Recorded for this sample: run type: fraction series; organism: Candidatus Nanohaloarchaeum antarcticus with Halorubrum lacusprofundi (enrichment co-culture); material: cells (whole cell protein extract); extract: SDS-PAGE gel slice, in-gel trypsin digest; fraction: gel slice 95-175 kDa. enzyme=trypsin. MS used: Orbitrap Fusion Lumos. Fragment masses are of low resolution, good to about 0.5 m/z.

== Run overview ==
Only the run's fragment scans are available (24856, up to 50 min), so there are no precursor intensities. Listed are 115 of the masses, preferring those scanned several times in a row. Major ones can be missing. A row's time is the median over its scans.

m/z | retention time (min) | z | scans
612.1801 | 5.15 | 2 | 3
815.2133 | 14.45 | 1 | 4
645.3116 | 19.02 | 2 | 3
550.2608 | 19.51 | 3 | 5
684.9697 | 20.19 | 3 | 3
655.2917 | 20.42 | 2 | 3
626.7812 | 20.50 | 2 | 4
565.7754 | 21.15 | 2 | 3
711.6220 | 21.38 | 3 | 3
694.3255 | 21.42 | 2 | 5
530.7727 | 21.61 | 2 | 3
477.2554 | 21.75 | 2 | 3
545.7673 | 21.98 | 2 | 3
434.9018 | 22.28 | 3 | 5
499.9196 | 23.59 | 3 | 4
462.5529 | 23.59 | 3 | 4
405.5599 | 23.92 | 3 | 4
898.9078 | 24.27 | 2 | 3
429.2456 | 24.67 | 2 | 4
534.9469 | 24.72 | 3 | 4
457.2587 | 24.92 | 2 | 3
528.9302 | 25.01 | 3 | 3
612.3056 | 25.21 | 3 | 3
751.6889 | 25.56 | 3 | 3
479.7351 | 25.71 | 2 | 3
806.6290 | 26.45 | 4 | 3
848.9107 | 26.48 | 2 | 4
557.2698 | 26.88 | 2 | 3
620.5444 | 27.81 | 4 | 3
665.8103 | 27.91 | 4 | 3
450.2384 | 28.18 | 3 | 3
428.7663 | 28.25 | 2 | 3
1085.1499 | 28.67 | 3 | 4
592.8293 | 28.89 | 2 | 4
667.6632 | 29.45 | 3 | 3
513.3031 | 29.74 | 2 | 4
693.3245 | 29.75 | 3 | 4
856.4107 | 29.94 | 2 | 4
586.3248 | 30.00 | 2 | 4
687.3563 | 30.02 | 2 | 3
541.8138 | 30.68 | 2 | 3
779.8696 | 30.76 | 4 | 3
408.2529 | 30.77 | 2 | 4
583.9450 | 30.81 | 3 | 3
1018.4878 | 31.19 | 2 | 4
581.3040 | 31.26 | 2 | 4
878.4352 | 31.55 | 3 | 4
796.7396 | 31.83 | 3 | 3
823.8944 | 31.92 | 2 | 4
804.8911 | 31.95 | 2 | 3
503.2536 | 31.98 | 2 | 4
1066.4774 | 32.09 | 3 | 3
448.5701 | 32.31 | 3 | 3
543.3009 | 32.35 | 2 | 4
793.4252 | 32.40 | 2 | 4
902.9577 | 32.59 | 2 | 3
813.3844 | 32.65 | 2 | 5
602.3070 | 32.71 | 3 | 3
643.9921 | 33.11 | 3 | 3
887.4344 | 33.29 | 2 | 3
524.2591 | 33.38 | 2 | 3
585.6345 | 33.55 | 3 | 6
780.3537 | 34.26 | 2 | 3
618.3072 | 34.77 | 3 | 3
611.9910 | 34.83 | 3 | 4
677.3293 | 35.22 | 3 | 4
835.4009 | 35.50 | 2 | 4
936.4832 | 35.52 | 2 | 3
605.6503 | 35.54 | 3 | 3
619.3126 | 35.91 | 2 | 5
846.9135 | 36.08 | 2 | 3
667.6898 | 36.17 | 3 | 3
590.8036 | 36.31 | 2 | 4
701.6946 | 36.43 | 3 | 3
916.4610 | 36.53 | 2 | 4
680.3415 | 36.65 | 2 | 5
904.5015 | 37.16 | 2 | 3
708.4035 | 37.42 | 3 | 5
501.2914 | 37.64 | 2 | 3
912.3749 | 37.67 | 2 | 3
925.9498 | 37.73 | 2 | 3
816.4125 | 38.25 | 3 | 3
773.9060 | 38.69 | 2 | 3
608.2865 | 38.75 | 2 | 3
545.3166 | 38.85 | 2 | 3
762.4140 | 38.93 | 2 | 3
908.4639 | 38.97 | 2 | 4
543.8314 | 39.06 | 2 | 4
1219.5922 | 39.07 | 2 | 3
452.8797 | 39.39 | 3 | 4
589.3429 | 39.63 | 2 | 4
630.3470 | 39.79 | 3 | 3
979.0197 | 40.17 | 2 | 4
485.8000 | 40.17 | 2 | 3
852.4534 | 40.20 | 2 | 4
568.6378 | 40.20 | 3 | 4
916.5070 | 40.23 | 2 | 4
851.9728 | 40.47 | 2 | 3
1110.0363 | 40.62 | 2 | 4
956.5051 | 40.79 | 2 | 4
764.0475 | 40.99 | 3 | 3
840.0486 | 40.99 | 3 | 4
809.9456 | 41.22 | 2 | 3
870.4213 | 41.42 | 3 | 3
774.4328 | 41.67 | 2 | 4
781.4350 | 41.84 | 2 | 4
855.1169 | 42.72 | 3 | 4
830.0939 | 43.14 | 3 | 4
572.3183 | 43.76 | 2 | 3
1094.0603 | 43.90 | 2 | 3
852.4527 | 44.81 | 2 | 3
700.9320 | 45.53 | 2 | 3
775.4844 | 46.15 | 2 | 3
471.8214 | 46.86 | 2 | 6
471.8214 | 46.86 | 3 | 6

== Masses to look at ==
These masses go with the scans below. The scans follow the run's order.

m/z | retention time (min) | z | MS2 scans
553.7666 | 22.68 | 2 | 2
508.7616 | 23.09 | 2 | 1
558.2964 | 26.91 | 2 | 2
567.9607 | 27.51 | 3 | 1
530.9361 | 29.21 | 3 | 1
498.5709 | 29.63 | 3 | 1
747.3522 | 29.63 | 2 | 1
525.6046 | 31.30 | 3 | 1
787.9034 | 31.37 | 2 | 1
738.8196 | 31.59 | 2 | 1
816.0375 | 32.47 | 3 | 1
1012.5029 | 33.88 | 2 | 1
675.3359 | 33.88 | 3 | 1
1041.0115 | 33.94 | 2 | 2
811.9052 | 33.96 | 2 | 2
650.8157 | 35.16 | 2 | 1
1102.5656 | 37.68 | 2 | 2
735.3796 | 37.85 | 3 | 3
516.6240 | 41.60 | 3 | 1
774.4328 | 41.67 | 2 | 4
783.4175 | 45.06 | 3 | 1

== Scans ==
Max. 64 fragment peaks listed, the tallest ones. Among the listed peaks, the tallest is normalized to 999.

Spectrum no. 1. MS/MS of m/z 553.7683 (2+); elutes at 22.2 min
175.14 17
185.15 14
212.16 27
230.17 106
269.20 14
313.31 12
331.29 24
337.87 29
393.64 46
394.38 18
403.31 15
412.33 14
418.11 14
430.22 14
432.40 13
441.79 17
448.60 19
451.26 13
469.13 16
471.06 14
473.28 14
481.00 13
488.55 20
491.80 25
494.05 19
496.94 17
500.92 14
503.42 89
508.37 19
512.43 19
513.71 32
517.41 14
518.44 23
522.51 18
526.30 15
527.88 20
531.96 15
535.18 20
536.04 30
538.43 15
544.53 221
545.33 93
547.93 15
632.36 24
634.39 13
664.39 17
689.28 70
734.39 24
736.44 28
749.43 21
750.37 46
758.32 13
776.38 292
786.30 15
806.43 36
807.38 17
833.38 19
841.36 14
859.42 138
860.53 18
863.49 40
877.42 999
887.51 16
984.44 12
Assignments:
- 212.16: b2-H2O
- 230.17: b2
- 331.29: b3
- 503.42: y8^2
- 544.53: p-H2O^2
- 632.36: y4
- 689.28: y5
- 776.38: y6
- 859.42: y7-H2O
- 860.53: y7-H2O M+1
- 877.42: y7
Suggested sequence: TKTSGYMYR - 0.99

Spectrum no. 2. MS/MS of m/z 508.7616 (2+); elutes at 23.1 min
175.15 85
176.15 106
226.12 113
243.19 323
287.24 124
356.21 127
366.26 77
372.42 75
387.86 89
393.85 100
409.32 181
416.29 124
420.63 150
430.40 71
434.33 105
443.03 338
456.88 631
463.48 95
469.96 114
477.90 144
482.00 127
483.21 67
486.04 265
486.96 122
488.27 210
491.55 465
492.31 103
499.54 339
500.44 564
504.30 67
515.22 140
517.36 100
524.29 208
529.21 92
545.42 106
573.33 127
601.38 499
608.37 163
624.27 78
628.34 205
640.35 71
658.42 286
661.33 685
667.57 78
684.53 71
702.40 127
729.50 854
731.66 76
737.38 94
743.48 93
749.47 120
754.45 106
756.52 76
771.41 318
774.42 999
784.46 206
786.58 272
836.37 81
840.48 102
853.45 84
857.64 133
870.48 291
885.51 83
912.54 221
Assignments:
- 226.12: b2-NH3
- 243.19: b2
- 356.21: b3
- 387.86: y6^2
- 409.32: y3
- 499.54: p-H2O^2
- 524.29: y4
- 608.37: b5
- 661.33: y5
- 754.45: b6-NH3
- 756.52: y6-H2O
- 771.41: b6
- 774.42: y6
- 853.45: b7-NH3
- 870.48: b7
- 885.51: y7-NH3
Suggested sequence: NQLHDYVK - 0.99

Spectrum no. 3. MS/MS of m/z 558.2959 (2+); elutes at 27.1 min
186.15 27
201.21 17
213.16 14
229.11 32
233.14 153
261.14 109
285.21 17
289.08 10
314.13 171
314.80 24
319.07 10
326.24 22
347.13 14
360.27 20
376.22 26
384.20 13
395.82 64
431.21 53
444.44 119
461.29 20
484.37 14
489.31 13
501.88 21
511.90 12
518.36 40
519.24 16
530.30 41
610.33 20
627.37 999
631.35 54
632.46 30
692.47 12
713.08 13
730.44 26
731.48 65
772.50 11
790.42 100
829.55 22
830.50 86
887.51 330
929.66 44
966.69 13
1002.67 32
Assignments:
- 229.11: b2
- 314.13: y6^2
- 326.24: b3
- 395.82: y7^2
- 431.21: y4
- 444.44: y8^2
- 461.29: a4
- 501.88: y9^2
- 530.30: y5
- 627.37: y6
- 790.42: y7
- 887.51: y8
Suggested sequence: IDPYPVAANR - 0.99

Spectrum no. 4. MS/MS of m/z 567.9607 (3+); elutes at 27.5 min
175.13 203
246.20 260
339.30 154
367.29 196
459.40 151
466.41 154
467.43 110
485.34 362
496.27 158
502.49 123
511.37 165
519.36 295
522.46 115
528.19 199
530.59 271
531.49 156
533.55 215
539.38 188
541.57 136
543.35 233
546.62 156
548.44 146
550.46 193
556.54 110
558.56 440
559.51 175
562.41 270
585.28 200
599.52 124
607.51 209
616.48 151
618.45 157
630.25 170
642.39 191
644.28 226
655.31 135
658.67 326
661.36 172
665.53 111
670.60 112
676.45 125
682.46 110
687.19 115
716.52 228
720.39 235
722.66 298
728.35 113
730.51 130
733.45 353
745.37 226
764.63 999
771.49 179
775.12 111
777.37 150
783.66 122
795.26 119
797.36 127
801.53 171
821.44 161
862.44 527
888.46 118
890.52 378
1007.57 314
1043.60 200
Assignments:
- 175.13: y1
- 466.41: b8^2
- 543.35: y5
- 585.28: y10^2
- 642.39: y6
- 658.67: b12^2
- 716.52: y12^2
- 764.63: b14^2
- 771.49: y7
Suggested sequence: GGRFDREIEVGVPDR - 0.80 or another sequence or form - 0.20

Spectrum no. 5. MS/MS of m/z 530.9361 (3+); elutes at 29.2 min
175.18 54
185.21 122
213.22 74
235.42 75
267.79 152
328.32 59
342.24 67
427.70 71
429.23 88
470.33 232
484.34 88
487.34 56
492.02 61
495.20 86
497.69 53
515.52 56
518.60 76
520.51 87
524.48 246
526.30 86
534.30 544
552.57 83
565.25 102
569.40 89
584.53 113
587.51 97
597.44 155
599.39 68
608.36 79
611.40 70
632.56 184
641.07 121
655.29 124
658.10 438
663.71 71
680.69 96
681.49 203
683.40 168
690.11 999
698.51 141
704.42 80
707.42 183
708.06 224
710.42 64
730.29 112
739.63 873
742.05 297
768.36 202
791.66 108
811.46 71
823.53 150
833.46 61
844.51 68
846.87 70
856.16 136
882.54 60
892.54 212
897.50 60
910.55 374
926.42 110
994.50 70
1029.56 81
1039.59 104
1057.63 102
Assignments:
- 175.18: y1
- 185.21: a2
- 213.22: b2
- 267.79: y4^2
- 328.32: b3
- 484.34: b4
- 497.69: y8^2
- 520.51: b9-H2O^2
- 534.30: y4
- 597.44: b5
- 632.56: y10^2
- 681.49: y5 or y11-NH3^2
- 690.11: y11^2
- 739.63: y12^2
- 768.36: y6
- 823.53: b7
- 892.54: b8-H2O
- 897.50: y7
- 910.55: b8
- 994.50: y8
- 1039.59: b9-H2O
- 1057.63: b9
Suggested sequence: IVDRIPESFPM[Oxidation]DR - 0.99

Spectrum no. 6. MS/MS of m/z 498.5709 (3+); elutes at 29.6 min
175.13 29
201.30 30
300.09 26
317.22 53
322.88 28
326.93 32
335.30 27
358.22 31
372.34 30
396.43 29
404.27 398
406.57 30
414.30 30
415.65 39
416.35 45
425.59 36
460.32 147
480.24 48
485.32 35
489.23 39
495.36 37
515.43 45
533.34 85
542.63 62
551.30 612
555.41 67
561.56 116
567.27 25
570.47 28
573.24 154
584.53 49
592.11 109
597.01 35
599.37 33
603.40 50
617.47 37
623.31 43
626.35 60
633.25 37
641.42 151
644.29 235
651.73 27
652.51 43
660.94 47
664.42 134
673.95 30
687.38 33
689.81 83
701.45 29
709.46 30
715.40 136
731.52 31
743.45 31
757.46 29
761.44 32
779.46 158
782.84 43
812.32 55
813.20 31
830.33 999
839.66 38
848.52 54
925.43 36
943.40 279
Assignments:
- 175.13: y1
- 317.22: y3
- 358.22: b7^2
- 404.27: y4
- 415.65: b8^2
- 533.34: y5-H2O
- 551.30: y5
- 573.24: b5
- 644.29: b6
- 664.42: y6
- 715.40: b7
- 779.46: y7
- 812.32: b8-H2O
- 813.20: b8-H2O M+1
- 830.33: b8
- 925.43: b9-H2O
- 943.40: b9
Suggested sequence: ERDGDAADLFSAAR - 0.99

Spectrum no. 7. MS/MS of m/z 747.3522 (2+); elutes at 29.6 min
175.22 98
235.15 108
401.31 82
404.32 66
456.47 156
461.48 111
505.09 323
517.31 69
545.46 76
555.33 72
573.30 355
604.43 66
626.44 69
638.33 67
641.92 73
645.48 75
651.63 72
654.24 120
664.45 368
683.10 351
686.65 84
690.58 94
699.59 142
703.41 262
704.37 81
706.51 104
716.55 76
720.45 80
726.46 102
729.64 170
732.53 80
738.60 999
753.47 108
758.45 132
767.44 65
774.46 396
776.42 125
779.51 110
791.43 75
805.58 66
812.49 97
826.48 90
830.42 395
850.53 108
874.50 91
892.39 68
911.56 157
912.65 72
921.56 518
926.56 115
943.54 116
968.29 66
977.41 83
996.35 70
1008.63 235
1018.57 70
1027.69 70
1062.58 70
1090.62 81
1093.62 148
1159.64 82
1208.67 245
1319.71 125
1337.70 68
Same neutral mass as scan 6, in a different charge state and at about the same time. Shared peaks include that scan's b5, b8, b9, y1, y4, y6 and y7.
Assignments:
- 175.22: y1
- 401.31: b3
- 404.32: y4
- 461.48: y9^2
- 545.46: a5
- 555.33: b5-H2O
- 573.30: b5
- 626.44: b6-H2O
- 664.45: y6
- 683.10: y13^2
- 738.60: p-H2O^2
- 779.51: y7
- 812.49: b8-H2O
- 830.42: b8
- 850.53: y8
- 921.56: y9
- 926.56: b9-NH3
- 943.54: b9
- 1018.57: y10-H2O
- 1062.58: a10
- 1090.62: b10
- 1093.62: y11
- 1159.64: b11-H2O
- 1208.67: y12
- 1319.71: b13
Suggested sequence: ERDGDAADLFSAAR - 0.99

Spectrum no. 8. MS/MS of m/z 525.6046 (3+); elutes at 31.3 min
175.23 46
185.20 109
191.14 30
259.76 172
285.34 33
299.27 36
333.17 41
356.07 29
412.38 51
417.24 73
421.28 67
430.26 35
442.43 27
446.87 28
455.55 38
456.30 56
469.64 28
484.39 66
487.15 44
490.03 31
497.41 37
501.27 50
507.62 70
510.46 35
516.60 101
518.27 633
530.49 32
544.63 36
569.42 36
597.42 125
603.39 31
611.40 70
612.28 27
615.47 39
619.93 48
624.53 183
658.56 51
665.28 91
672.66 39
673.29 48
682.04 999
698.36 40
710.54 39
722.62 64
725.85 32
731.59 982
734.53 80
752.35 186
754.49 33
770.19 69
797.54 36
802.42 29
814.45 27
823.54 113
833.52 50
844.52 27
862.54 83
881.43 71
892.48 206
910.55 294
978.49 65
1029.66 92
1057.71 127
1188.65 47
Compared with scan 5, this peptide measures about 15.99 Da lighter. Recurring here: scan 5's b4, b5, b7, b8, b9 and y1. Shifted by that mass, divided by the ion's charge: that scan's y4 to 518.27, y4^2 to 259.76, y6 to 752.35, y7 to 881.43, y8 to 978.49.
Assignments:
- 175.23: y1
- 185.20: a2
- 259.76: y4^2
- 299.27: b5^2
- 333.17: y5^2
- 412.38: b7^2
- 421.28: y3
- 484.39: b4
- 501.27: y4-NH3
- 518.27: y4
- 597.42: b5
- 624.53: y10^2
- 665.28: y5
- 682.04: y11^2
- 731.59: y12^2
- 752.35: y6
- 823.54: b7
- 881.43: y7
- 892.48: b8-H2O
- 910.55: b8
- 978.49: y8
- 1029.66: a9
- 1057.71: b9
Suggested sequence: IVDRIPESFPMDR - 0.99

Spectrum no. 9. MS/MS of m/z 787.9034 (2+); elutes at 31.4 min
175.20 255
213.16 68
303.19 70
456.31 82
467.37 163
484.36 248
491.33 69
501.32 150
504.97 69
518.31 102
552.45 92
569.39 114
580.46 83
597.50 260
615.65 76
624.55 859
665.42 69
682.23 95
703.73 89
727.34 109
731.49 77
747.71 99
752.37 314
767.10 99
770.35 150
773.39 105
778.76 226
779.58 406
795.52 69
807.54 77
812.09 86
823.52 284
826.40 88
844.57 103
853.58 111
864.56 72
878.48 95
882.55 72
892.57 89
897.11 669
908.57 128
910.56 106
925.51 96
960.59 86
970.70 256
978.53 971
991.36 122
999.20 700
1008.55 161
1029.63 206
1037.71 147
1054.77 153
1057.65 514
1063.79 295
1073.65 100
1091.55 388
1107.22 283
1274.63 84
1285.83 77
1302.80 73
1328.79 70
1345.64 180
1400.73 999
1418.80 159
The same neutral mass as scan 8, at another charge and at about the same time. Shared peaks include that scan's b9, y1, y4, y5, y6, y8, y10^2 and y12^2.
Assignments:
- 175.20: y1
- 213.16: b2
- 456.31: a4
- 467.37: b4-NH3
- 484.36: b4
- 501.32: y4-NH3
- 518.31: y4
- 580.46: b5-NH3
- 597.50: b5
- 624.55: y10^2
- 665.42: y5
- 731.49: y12^2
- 752.37: y6
- 795.52: a7
- 823.52: b7
- 864.56: y7-NH3
- 882.55: a8
- 892.57: b8-H2O
- 910.56: b8
- 978.53: y8
- 1029.63: a9
- 1057.65: b9
- 1073.65: y9-H2O
- 1091.55: y9
- 1285.83: b11
- 1345.64: y11-NH3
- 1400.73: b12
Suggested sequence: IVDRIPESFPMDR - 0.99

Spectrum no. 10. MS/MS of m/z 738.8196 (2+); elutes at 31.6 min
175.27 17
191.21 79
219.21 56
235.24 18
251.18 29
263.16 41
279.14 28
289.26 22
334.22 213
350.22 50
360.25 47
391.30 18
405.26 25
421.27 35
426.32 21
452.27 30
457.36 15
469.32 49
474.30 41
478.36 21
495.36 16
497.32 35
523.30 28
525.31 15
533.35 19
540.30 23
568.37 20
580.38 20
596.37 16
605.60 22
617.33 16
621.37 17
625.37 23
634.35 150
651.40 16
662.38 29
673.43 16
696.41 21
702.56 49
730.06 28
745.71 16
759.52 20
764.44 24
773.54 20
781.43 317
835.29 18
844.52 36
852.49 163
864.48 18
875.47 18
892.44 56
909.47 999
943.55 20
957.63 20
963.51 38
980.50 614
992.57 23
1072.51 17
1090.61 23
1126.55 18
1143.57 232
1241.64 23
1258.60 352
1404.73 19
Assignments:
- 191.21: a2
- 219.21: b2
- 289.26: y2
- 334.22: b3
- 360.25: y3
- 469.32: a4
- 474.30: y4
- 497.32: b4
- 540.30: a5
- 568.37: b5
- 625.37: b6
- 634.35: y5
- 696.41: b7
- 730.06: p-H2O^2
- 764.44: y6-NH3
- 781.43: y6
- 852.49: y7
- 892.44: y8-NH3
- 909.47: y8
- 963.51: y9-NH3
- 980.50: y9
- 1143.57: y10
- 1241.64: y11-NH3
- 1258.60: y11
Suggested sequence: AFDYAGAFC[Carbamidomethyl]NANR - 0.99

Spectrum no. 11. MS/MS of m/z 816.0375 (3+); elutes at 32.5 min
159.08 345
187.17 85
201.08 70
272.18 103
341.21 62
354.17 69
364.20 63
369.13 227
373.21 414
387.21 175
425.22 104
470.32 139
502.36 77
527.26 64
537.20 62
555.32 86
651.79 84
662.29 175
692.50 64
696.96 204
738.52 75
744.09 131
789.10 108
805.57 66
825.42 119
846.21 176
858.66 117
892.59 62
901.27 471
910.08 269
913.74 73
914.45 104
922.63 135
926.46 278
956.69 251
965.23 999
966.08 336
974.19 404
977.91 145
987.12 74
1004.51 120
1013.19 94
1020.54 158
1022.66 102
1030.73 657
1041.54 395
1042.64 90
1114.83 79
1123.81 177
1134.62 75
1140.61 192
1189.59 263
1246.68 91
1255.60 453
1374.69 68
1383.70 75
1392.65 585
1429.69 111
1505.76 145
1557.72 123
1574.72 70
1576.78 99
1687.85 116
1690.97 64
Assignments:
- 159.08: immonium W
- 187.17: y3^2
- 201.08: b2
- 369.13: b3-H2O
- 373.21: y3
- 387.21: b3
- 502.36: y4
- 662.29: y5
- 696.96: y11^2
- 738.52: b6-H2O
- 789.10: y13^2
- 825.42: y6
- 846.21: y14^2
- 910.08: y15^2
- 926.46: y7
- 965.23: y16-H2O^2
- 974.19: y16^2
- 1030.73: y17^2
- 1041.54: y8
- 1042.64: y8 M+1
- 1123.81: y18^2
- 1140.61: y9
- 1255.60: y10
- 1374.69: y11-H2O
- 1392.65: y11
- 1505.76: y12
- 1576.78: y13
- 1690.97: y14
Suggested sequence: EAWLQQNALHDVDTYC[Carbamidomethyl]EPEK - 0.99

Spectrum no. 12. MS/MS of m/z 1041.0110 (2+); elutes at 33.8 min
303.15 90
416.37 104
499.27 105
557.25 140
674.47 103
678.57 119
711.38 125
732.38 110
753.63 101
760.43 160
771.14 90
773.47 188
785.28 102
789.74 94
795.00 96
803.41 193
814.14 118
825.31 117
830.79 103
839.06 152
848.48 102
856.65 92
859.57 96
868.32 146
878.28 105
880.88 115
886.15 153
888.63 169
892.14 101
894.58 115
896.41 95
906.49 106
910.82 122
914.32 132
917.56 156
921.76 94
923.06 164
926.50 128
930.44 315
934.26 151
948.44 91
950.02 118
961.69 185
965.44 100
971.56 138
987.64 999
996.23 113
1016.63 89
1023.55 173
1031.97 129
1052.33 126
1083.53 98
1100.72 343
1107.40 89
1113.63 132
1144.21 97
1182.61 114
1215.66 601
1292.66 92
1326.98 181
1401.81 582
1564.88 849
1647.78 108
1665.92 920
Assignments:
- 303.15: b4 or y2
- 416.37: y3 or b5
- 499.27: b6-H2O
- 760.43: y6
- 848.48: b8-H2O
- 930.44: y8
- 987.64: y9
- 1031.97: p-H2O^2
- 1100.72: y10
- 1215.66: y11
- 1401.81: y12
- 1564.88: y13
- 1665.92: y14
Suggested sequence: TGSGITYE[Carbamidomethyl]DIGGLQSEIQR - 0.90

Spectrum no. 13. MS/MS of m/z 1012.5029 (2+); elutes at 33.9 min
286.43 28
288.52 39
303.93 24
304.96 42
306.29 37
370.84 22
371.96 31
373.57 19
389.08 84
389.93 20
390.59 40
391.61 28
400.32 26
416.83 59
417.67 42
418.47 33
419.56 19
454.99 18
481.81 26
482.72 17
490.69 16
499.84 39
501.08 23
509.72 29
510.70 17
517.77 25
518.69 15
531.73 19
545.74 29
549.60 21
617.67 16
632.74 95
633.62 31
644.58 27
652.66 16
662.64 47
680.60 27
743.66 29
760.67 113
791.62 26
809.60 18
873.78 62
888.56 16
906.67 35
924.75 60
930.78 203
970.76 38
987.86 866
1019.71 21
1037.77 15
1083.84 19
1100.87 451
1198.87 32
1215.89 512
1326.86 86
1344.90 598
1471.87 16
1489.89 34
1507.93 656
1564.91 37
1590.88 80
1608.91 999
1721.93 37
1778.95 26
Against scan 12, the neutral mass is about 57.02 Da lighter. The peaks in common include that scan's y6, y8, y9, y10 and y11. Moved by the same mass: that scan's y12 to 1344.90, y13 to 1507.93.
Assignments:
- 545.74: y4
- 632.74: y5
- 633.62: y5 M+1
- 662.64: b7-H2O
- 680.60: b7
- 743.66: y6-NH3
- 760.67: y6
- 791.62: b8-H2O
- 809.60: b8
- 873.78: y7
- 906.67: b9-H2O
- 930.78: y8
- 970.76: y9-NH3
- 987.86: y9
- 1019.71: b10-H2O
- 1037.77: b10
- 1100.87: y10
- 1198.87: y11-NH3
- 1215.89: y11
- 1326.86: y12-H2O
- 1344.90: y12
- 1489.89: y13-H2O
- 1507.93: y13
- 1590.88: b16-H2O
- 1608.91: y14 or b16
- 1778.95: y16
Suggested sequence: TGSGITYEDIGGLQSEIQR - 0.99

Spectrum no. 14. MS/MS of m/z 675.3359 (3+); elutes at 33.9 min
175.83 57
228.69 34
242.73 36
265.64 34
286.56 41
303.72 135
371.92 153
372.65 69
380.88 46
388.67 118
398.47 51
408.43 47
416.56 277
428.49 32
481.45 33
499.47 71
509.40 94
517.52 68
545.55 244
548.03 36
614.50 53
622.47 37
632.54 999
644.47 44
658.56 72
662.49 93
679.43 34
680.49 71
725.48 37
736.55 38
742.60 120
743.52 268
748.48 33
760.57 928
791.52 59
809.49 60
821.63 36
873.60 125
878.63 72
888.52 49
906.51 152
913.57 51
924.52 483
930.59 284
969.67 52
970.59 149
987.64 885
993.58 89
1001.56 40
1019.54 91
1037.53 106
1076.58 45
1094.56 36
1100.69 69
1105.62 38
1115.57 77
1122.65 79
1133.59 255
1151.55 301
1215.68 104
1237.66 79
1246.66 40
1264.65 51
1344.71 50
Same neutral mass as scan 13, at another charge and at about the same time. Recurring here: that scan's y5, y6, y7, y8, y9, y10, y11 and y12.
Assignments:
- 380.88: y6^2
- 416.56: y3 or b5
- 517.52: b6
- 545.55: y4
- 548.03: b11^2
- 614.50: y5-H2O
- 632.54: y5
- 662.49: b7-H2O
- 680.49: b7
- 742.60: y6-H2O
- 743.52: y6-NH3
- 760.57: y6
- 791.52: b8-H2O
- 809.49: b8
- 873.60: y7
- 906.51: b9-H2O
- 913.57: y8-NH3
- 924.52: b9
- 930.59: y8
- 969.67: y9-H2O
- 970.59: y9-NH3
- 987.64: y9
- 1019.54: b10-H2O
- 1037.53: b10
- 1076.58: b11-H2O
- 1094.56: b11
- 1100.69: y10
- 1133.59: b12-H2O
- 1151.55: b12
- 1215.68: y11
- 1264.65: b13
- 1344.71: y12
Suggested sequence: TGSGITYEDIGGLQSEIQR - 0.99

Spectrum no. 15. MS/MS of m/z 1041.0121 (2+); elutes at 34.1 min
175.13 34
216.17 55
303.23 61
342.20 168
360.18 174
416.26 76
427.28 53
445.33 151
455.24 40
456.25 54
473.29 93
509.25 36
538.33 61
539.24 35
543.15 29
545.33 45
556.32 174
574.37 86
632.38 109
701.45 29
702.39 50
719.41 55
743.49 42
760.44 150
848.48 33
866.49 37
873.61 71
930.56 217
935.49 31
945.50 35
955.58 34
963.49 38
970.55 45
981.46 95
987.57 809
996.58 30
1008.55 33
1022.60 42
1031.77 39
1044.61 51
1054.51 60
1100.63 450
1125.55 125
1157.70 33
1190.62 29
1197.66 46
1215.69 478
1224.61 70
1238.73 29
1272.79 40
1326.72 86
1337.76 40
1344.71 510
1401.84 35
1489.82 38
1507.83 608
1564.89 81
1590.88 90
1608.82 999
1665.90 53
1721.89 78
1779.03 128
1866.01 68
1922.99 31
Assignments:
- 175.13: y1
- 216.17: b2
- 342.20: b4-H2O
- 360.18: b4
- 416.26: y3
- 445.33: a5
- 455.24: b5-H2O
- 456.25: b5-NH3
- 473.29: b5
- 545.33: y4
- 556.32: b6-H2O
- 574.37: b6
- 632.38: y5
- 719.41: b7-H2O
- 743.49: y6-NH3
- 760.44: y6
- 848.48: b8-H2O
- 866.49: b8
- 873.61: y7
- 930.56: y8
- 963.49: b9-H2O
- 970.55: y9-NH3
- 981.46: b9
- 987.57: y9
- 1100.63: y10
- 1190.62: b12-H2O
- 1197.66: y11-H2O
- 1215.69: y11
- 1326.72: y12-H2O
- 1344.71: y12
- 1489.82: y13-H2O
- 1507.83: y13
- 1590.88: y14-H2O
- 1608.82: y14
- 1665.90: b16
- 1721.89: y15
- 1779.03: y16
- 1866.01: y17
- 1922.99: y18
Suggested sequence: [Carbamidomethyl]-TGSGITYEDIGGLQSEIQR - 0.40 or another sequence or form - 0.60

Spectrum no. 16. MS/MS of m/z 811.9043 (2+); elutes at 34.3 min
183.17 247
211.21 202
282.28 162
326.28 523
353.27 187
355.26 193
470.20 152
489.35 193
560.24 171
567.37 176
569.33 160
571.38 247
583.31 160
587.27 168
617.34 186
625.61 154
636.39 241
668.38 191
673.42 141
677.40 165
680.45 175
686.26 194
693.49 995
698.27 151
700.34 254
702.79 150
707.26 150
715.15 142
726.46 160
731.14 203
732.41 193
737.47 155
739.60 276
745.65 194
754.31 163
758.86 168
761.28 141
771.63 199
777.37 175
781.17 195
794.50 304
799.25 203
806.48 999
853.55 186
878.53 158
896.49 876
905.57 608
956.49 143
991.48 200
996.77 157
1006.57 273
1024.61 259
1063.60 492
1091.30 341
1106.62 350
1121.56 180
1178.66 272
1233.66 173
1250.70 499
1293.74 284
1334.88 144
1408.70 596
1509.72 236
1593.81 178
Assignments:
- 489.35: y5
- 560.24: b5
- 617.34: b6
- 636.39: y6
- 693.49: y7
- 700.34: b7-H2O
- 806.48: y8
- 905.57: y9
- 1006.57: y10
- 1063.60: y11
- 1106.62: a11
- 1178.66: y12
- 1293.74: y13
- 1408.70: y14
- 1509.72: y15
Suggested sequence: ITDDDGTVLGFTGVGR - 0.99

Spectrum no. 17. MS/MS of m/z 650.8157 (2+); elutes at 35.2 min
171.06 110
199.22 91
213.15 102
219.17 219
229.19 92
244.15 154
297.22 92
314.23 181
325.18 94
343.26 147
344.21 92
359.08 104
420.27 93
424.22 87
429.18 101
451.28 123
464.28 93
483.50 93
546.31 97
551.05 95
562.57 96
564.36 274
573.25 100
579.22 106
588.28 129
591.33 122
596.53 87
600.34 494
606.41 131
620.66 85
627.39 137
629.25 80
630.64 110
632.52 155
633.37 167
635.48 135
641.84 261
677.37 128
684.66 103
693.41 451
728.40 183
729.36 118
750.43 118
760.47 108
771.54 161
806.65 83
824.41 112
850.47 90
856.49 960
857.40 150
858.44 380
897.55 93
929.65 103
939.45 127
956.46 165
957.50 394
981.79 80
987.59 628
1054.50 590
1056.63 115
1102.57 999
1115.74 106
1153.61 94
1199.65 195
Assignments:
- 171.06: a2
- 199.22: b2
- 314.23: b3
- 451.28: y3
- 546.31: y4-H2O
- 564.36: y4
- 600.34: y9^2
- 641.84: p-H2O^2
- 693.41: y5
- 850.47: b7
- 856.49: y6
- 857.40: y6 M+1
- 987.59: y7
- 1102.57: y8
- 1199.65: y9
Suggested sequence: TPDMYELYLR - 0.99

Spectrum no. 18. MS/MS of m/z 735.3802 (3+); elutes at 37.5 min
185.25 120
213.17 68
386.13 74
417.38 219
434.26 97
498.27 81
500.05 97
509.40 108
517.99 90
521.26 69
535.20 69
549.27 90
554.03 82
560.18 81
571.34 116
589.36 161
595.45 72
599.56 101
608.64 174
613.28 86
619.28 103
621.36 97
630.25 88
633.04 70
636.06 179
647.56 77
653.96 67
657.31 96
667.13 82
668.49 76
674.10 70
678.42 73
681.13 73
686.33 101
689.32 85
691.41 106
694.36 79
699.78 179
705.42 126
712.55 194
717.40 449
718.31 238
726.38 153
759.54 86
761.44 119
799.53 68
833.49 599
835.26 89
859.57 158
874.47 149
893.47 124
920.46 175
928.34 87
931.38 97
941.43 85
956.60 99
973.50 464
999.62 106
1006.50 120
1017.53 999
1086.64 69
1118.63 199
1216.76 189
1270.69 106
Assignments:
- 185.25: a2
- 213.17: b2
- 417.38: y8^2
- 509.40: y10^2
- 521.26: y4
- 560.18: y11^2
- 571.34: a6
- 686.33: b13^2
- 694.36: b7-H2O
- 712.55: b7
- 833.49: y8
- 859.57: b8
- 920.46: y9
- 956.60: b9-NH3
- 1017.53: y10
- 1086.64: b10
- 1118.63: y11
Suggested sequence: IVGDDVIFNITPSPGASTC[Carbamidomethyl]LK - 0.99

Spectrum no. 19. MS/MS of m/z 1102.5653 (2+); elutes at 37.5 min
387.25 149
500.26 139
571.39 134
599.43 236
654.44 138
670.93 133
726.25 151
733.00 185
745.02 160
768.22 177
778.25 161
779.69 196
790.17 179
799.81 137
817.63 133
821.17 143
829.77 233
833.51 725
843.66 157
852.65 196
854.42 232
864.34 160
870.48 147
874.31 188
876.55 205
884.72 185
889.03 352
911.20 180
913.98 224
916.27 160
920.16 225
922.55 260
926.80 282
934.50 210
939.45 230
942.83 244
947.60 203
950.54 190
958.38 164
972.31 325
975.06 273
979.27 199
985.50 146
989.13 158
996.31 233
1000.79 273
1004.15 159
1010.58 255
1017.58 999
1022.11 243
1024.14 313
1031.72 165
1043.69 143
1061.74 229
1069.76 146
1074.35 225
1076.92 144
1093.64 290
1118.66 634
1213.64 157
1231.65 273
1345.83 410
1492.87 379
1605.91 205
The same neutral mass as scan 18, at another charge and at about the same time. Recurring here: that scan's y8, y10 and y11.
Assignments:
- 500.26: b5
- 571.39: a6
- 599.43: b6
- 833.51: y8
- 1017.58: y10
- 1093.64: p-H2O^2
- 1118.66: y11
- 1231.65: y12
- 1345.83: y13
- 1492.87: y14
- 1605.91: y15
Suggested sequence: IVGDDVIFNITPSPGASTC[Carbamidomethyl]LK - 0.99

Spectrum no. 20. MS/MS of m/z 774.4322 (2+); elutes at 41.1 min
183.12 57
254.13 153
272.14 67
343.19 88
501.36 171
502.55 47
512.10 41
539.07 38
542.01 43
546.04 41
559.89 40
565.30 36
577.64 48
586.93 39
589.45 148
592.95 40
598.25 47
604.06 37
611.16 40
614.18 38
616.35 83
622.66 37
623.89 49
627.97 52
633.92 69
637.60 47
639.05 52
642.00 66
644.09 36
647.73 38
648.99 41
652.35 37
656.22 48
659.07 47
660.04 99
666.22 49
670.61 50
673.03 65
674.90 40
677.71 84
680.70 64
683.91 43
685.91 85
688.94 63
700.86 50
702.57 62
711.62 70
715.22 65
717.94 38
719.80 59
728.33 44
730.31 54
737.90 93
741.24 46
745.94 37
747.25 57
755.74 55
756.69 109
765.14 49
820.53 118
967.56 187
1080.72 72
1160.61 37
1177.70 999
Assignments:
- 183.12: b2-H2O
- 254.13: b3-H2O
- 272.14: b3
- 343.19: a4
- 501.36: y5
- 502.55: y5 M+1
- 589.45: y11^2
- 616.35: y6
- 639.05: y12^2
- 820.53: y8
- 967.56: y9
- 1080.72: y10
- 1160.61: y11-NH3
- 1177.70: y11
Suggested sequence: VTAVPLFGFDGLVGR - 0.99

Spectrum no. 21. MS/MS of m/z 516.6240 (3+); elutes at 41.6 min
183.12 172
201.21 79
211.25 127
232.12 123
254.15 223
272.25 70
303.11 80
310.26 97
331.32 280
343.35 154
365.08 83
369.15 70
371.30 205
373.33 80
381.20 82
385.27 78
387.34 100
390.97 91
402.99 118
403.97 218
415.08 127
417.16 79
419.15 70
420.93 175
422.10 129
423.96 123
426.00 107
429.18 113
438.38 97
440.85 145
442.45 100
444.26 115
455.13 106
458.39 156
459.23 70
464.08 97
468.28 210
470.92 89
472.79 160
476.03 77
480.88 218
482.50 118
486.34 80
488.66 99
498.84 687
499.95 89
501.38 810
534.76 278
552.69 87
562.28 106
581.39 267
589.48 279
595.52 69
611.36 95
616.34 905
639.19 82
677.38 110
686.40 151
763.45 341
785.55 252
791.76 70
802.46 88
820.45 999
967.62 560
Same neutral mass as scan 20, at another charge. The peaks in common include that scan's b3, y5, y6, y8, y9, y11^2 and y12^2.
Assignments:
- 183.12: b2-H2O
- 201.21: b2
- 232.12: y2
- 272.25: b3
- 331.32: y3
- 371.30: b4
- 444.26: y4
- 468.28: b5
- 501.38: y5
- 581.39: b6
- 589.48: y11^2
- 616.34: y6
- 639.19: y12^2
- 763.45: y7
- 785.55: b8
- 820.45: y8
- 967.62: y9
Suggested sequence: VTAVPLFGFDGLVGR - 0.99

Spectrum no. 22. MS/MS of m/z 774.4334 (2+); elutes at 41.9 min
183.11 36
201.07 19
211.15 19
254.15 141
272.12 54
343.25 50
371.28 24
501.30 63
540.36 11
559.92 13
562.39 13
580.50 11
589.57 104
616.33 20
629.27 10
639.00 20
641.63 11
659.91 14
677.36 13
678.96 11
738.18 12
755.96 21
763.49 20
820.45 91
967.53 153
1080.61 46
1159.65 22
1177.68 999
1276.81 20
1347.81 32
Same neutral mass as scan 21, in a different charge state and at about the same time. Shared peaks include that scan's b4, y5, y6, y7, y8, y9, y11^2 and y12^2.
Assignments:
- 183.11: b2-H2O
- 254.15: b3-H2O
- 272.12: b3
- 343.25: a4
- 371.28: b4
- 501.30: y5
- 589.57: y11^2
- 616.33: y6
- 639.00: y12^2
- 763.49: y7
- 820.45: y8
- 967.53: y9
- 1080.61: y10
- 1159.65: y11-H2O
- 1177.68: y11
- 1276.81: y12
- 1347.81: y13
Suggested sequence: VTAVPLFGFDGLVGR - 0.99

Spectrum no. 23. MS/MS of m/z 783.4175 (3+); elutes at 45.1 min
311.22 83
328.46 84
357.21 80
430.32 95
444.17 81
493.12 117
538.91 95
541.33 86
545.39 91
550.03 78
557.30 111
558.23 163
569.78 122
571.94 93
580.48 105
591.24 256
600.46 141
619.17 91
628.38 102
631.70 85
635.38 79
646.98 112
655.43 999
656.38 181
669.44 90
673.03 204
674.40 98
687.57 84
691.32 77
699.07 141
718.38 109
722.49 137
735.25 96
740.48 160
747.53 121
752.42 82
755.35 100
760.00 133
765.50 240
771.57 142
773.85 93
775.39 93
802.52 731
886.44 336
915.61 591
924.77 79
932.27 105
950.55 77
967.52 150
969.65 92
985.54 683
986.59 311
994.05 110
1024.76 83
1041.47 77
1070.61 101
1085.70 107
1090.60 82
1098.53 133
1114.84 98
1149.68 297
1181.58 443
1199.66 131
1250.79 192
Assignments:
- 430.32: y4
- 550.03: b10^2
- 557.30: b5
- 600.46: b11^2
- 628.38: a6
- 655.43: y6
- 673.03: b12-H2O^2
- 773.85: b14^2
- 802.52: y7
- 886.44: b8
- 915.61: y8
- 967.52: b9-H2O
- 969.65: y9-NH3
- 985.54: b9
- 1098.53: b10
- 1149.68: y10
- 1181.58: b11-H2O
- 1199.66: b11
- 1250.79: y11
Suggested sequence: LADQEVDDVLTYALFPQIGLK - 0.99

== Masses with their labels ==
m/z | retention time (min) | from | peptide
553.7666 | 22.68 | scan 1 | TKTSGYMYR
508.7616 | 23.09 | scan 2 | NQLHDYVK
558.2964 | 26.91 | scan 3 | IDPYPVAANR
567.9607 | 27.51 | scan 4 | GGRFDREIEVGVPDR (uncertain)
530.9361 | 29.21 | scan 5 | IVDRIPESFPM[Oxidation]DR
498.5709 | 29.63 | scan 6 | ERDGDAADLFSAAR
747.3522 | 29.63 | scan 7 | ERDGDAADLFSAAR
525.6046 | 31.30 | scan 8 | IVDRIPESFPMDR
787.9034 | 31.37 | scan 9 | IVDRIPESFPMDR
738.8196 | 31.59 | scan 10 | AFDYAGAFC[Carbamidomethyl]NANR
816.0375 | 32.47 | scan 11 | EAWLQQNALHDVDTYC[Carbamidomethyl]EPEK
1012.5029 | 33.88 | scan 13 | TGSGITYEDIGGLQSEIQR
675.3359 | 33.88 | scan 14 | TGSGITYEDIGGLQSEIQR
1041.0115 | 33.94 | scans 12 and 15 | TGSGITYE[Carbamidomethyl]DIGGLQSEIQR
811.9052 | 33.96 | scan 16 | ITDDDGTVLGFTGVGR
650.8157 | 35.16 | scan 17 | TPDMYELYLR
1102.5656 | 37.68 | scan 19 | IVGDDVIFNITPSPGASTC[Carbamidomethyl]LK
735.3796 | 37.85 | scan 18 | IVGDDVIFNITPSPGASTC[Carbamidomethyl]LK
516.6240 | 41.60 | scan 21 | VTAVPLFGFDGLVGR
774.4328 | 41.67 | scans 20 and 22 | VTAVPLFGFDGLVGR
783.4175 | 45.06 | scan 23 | LADQEVDDVLTYALFPQIGLK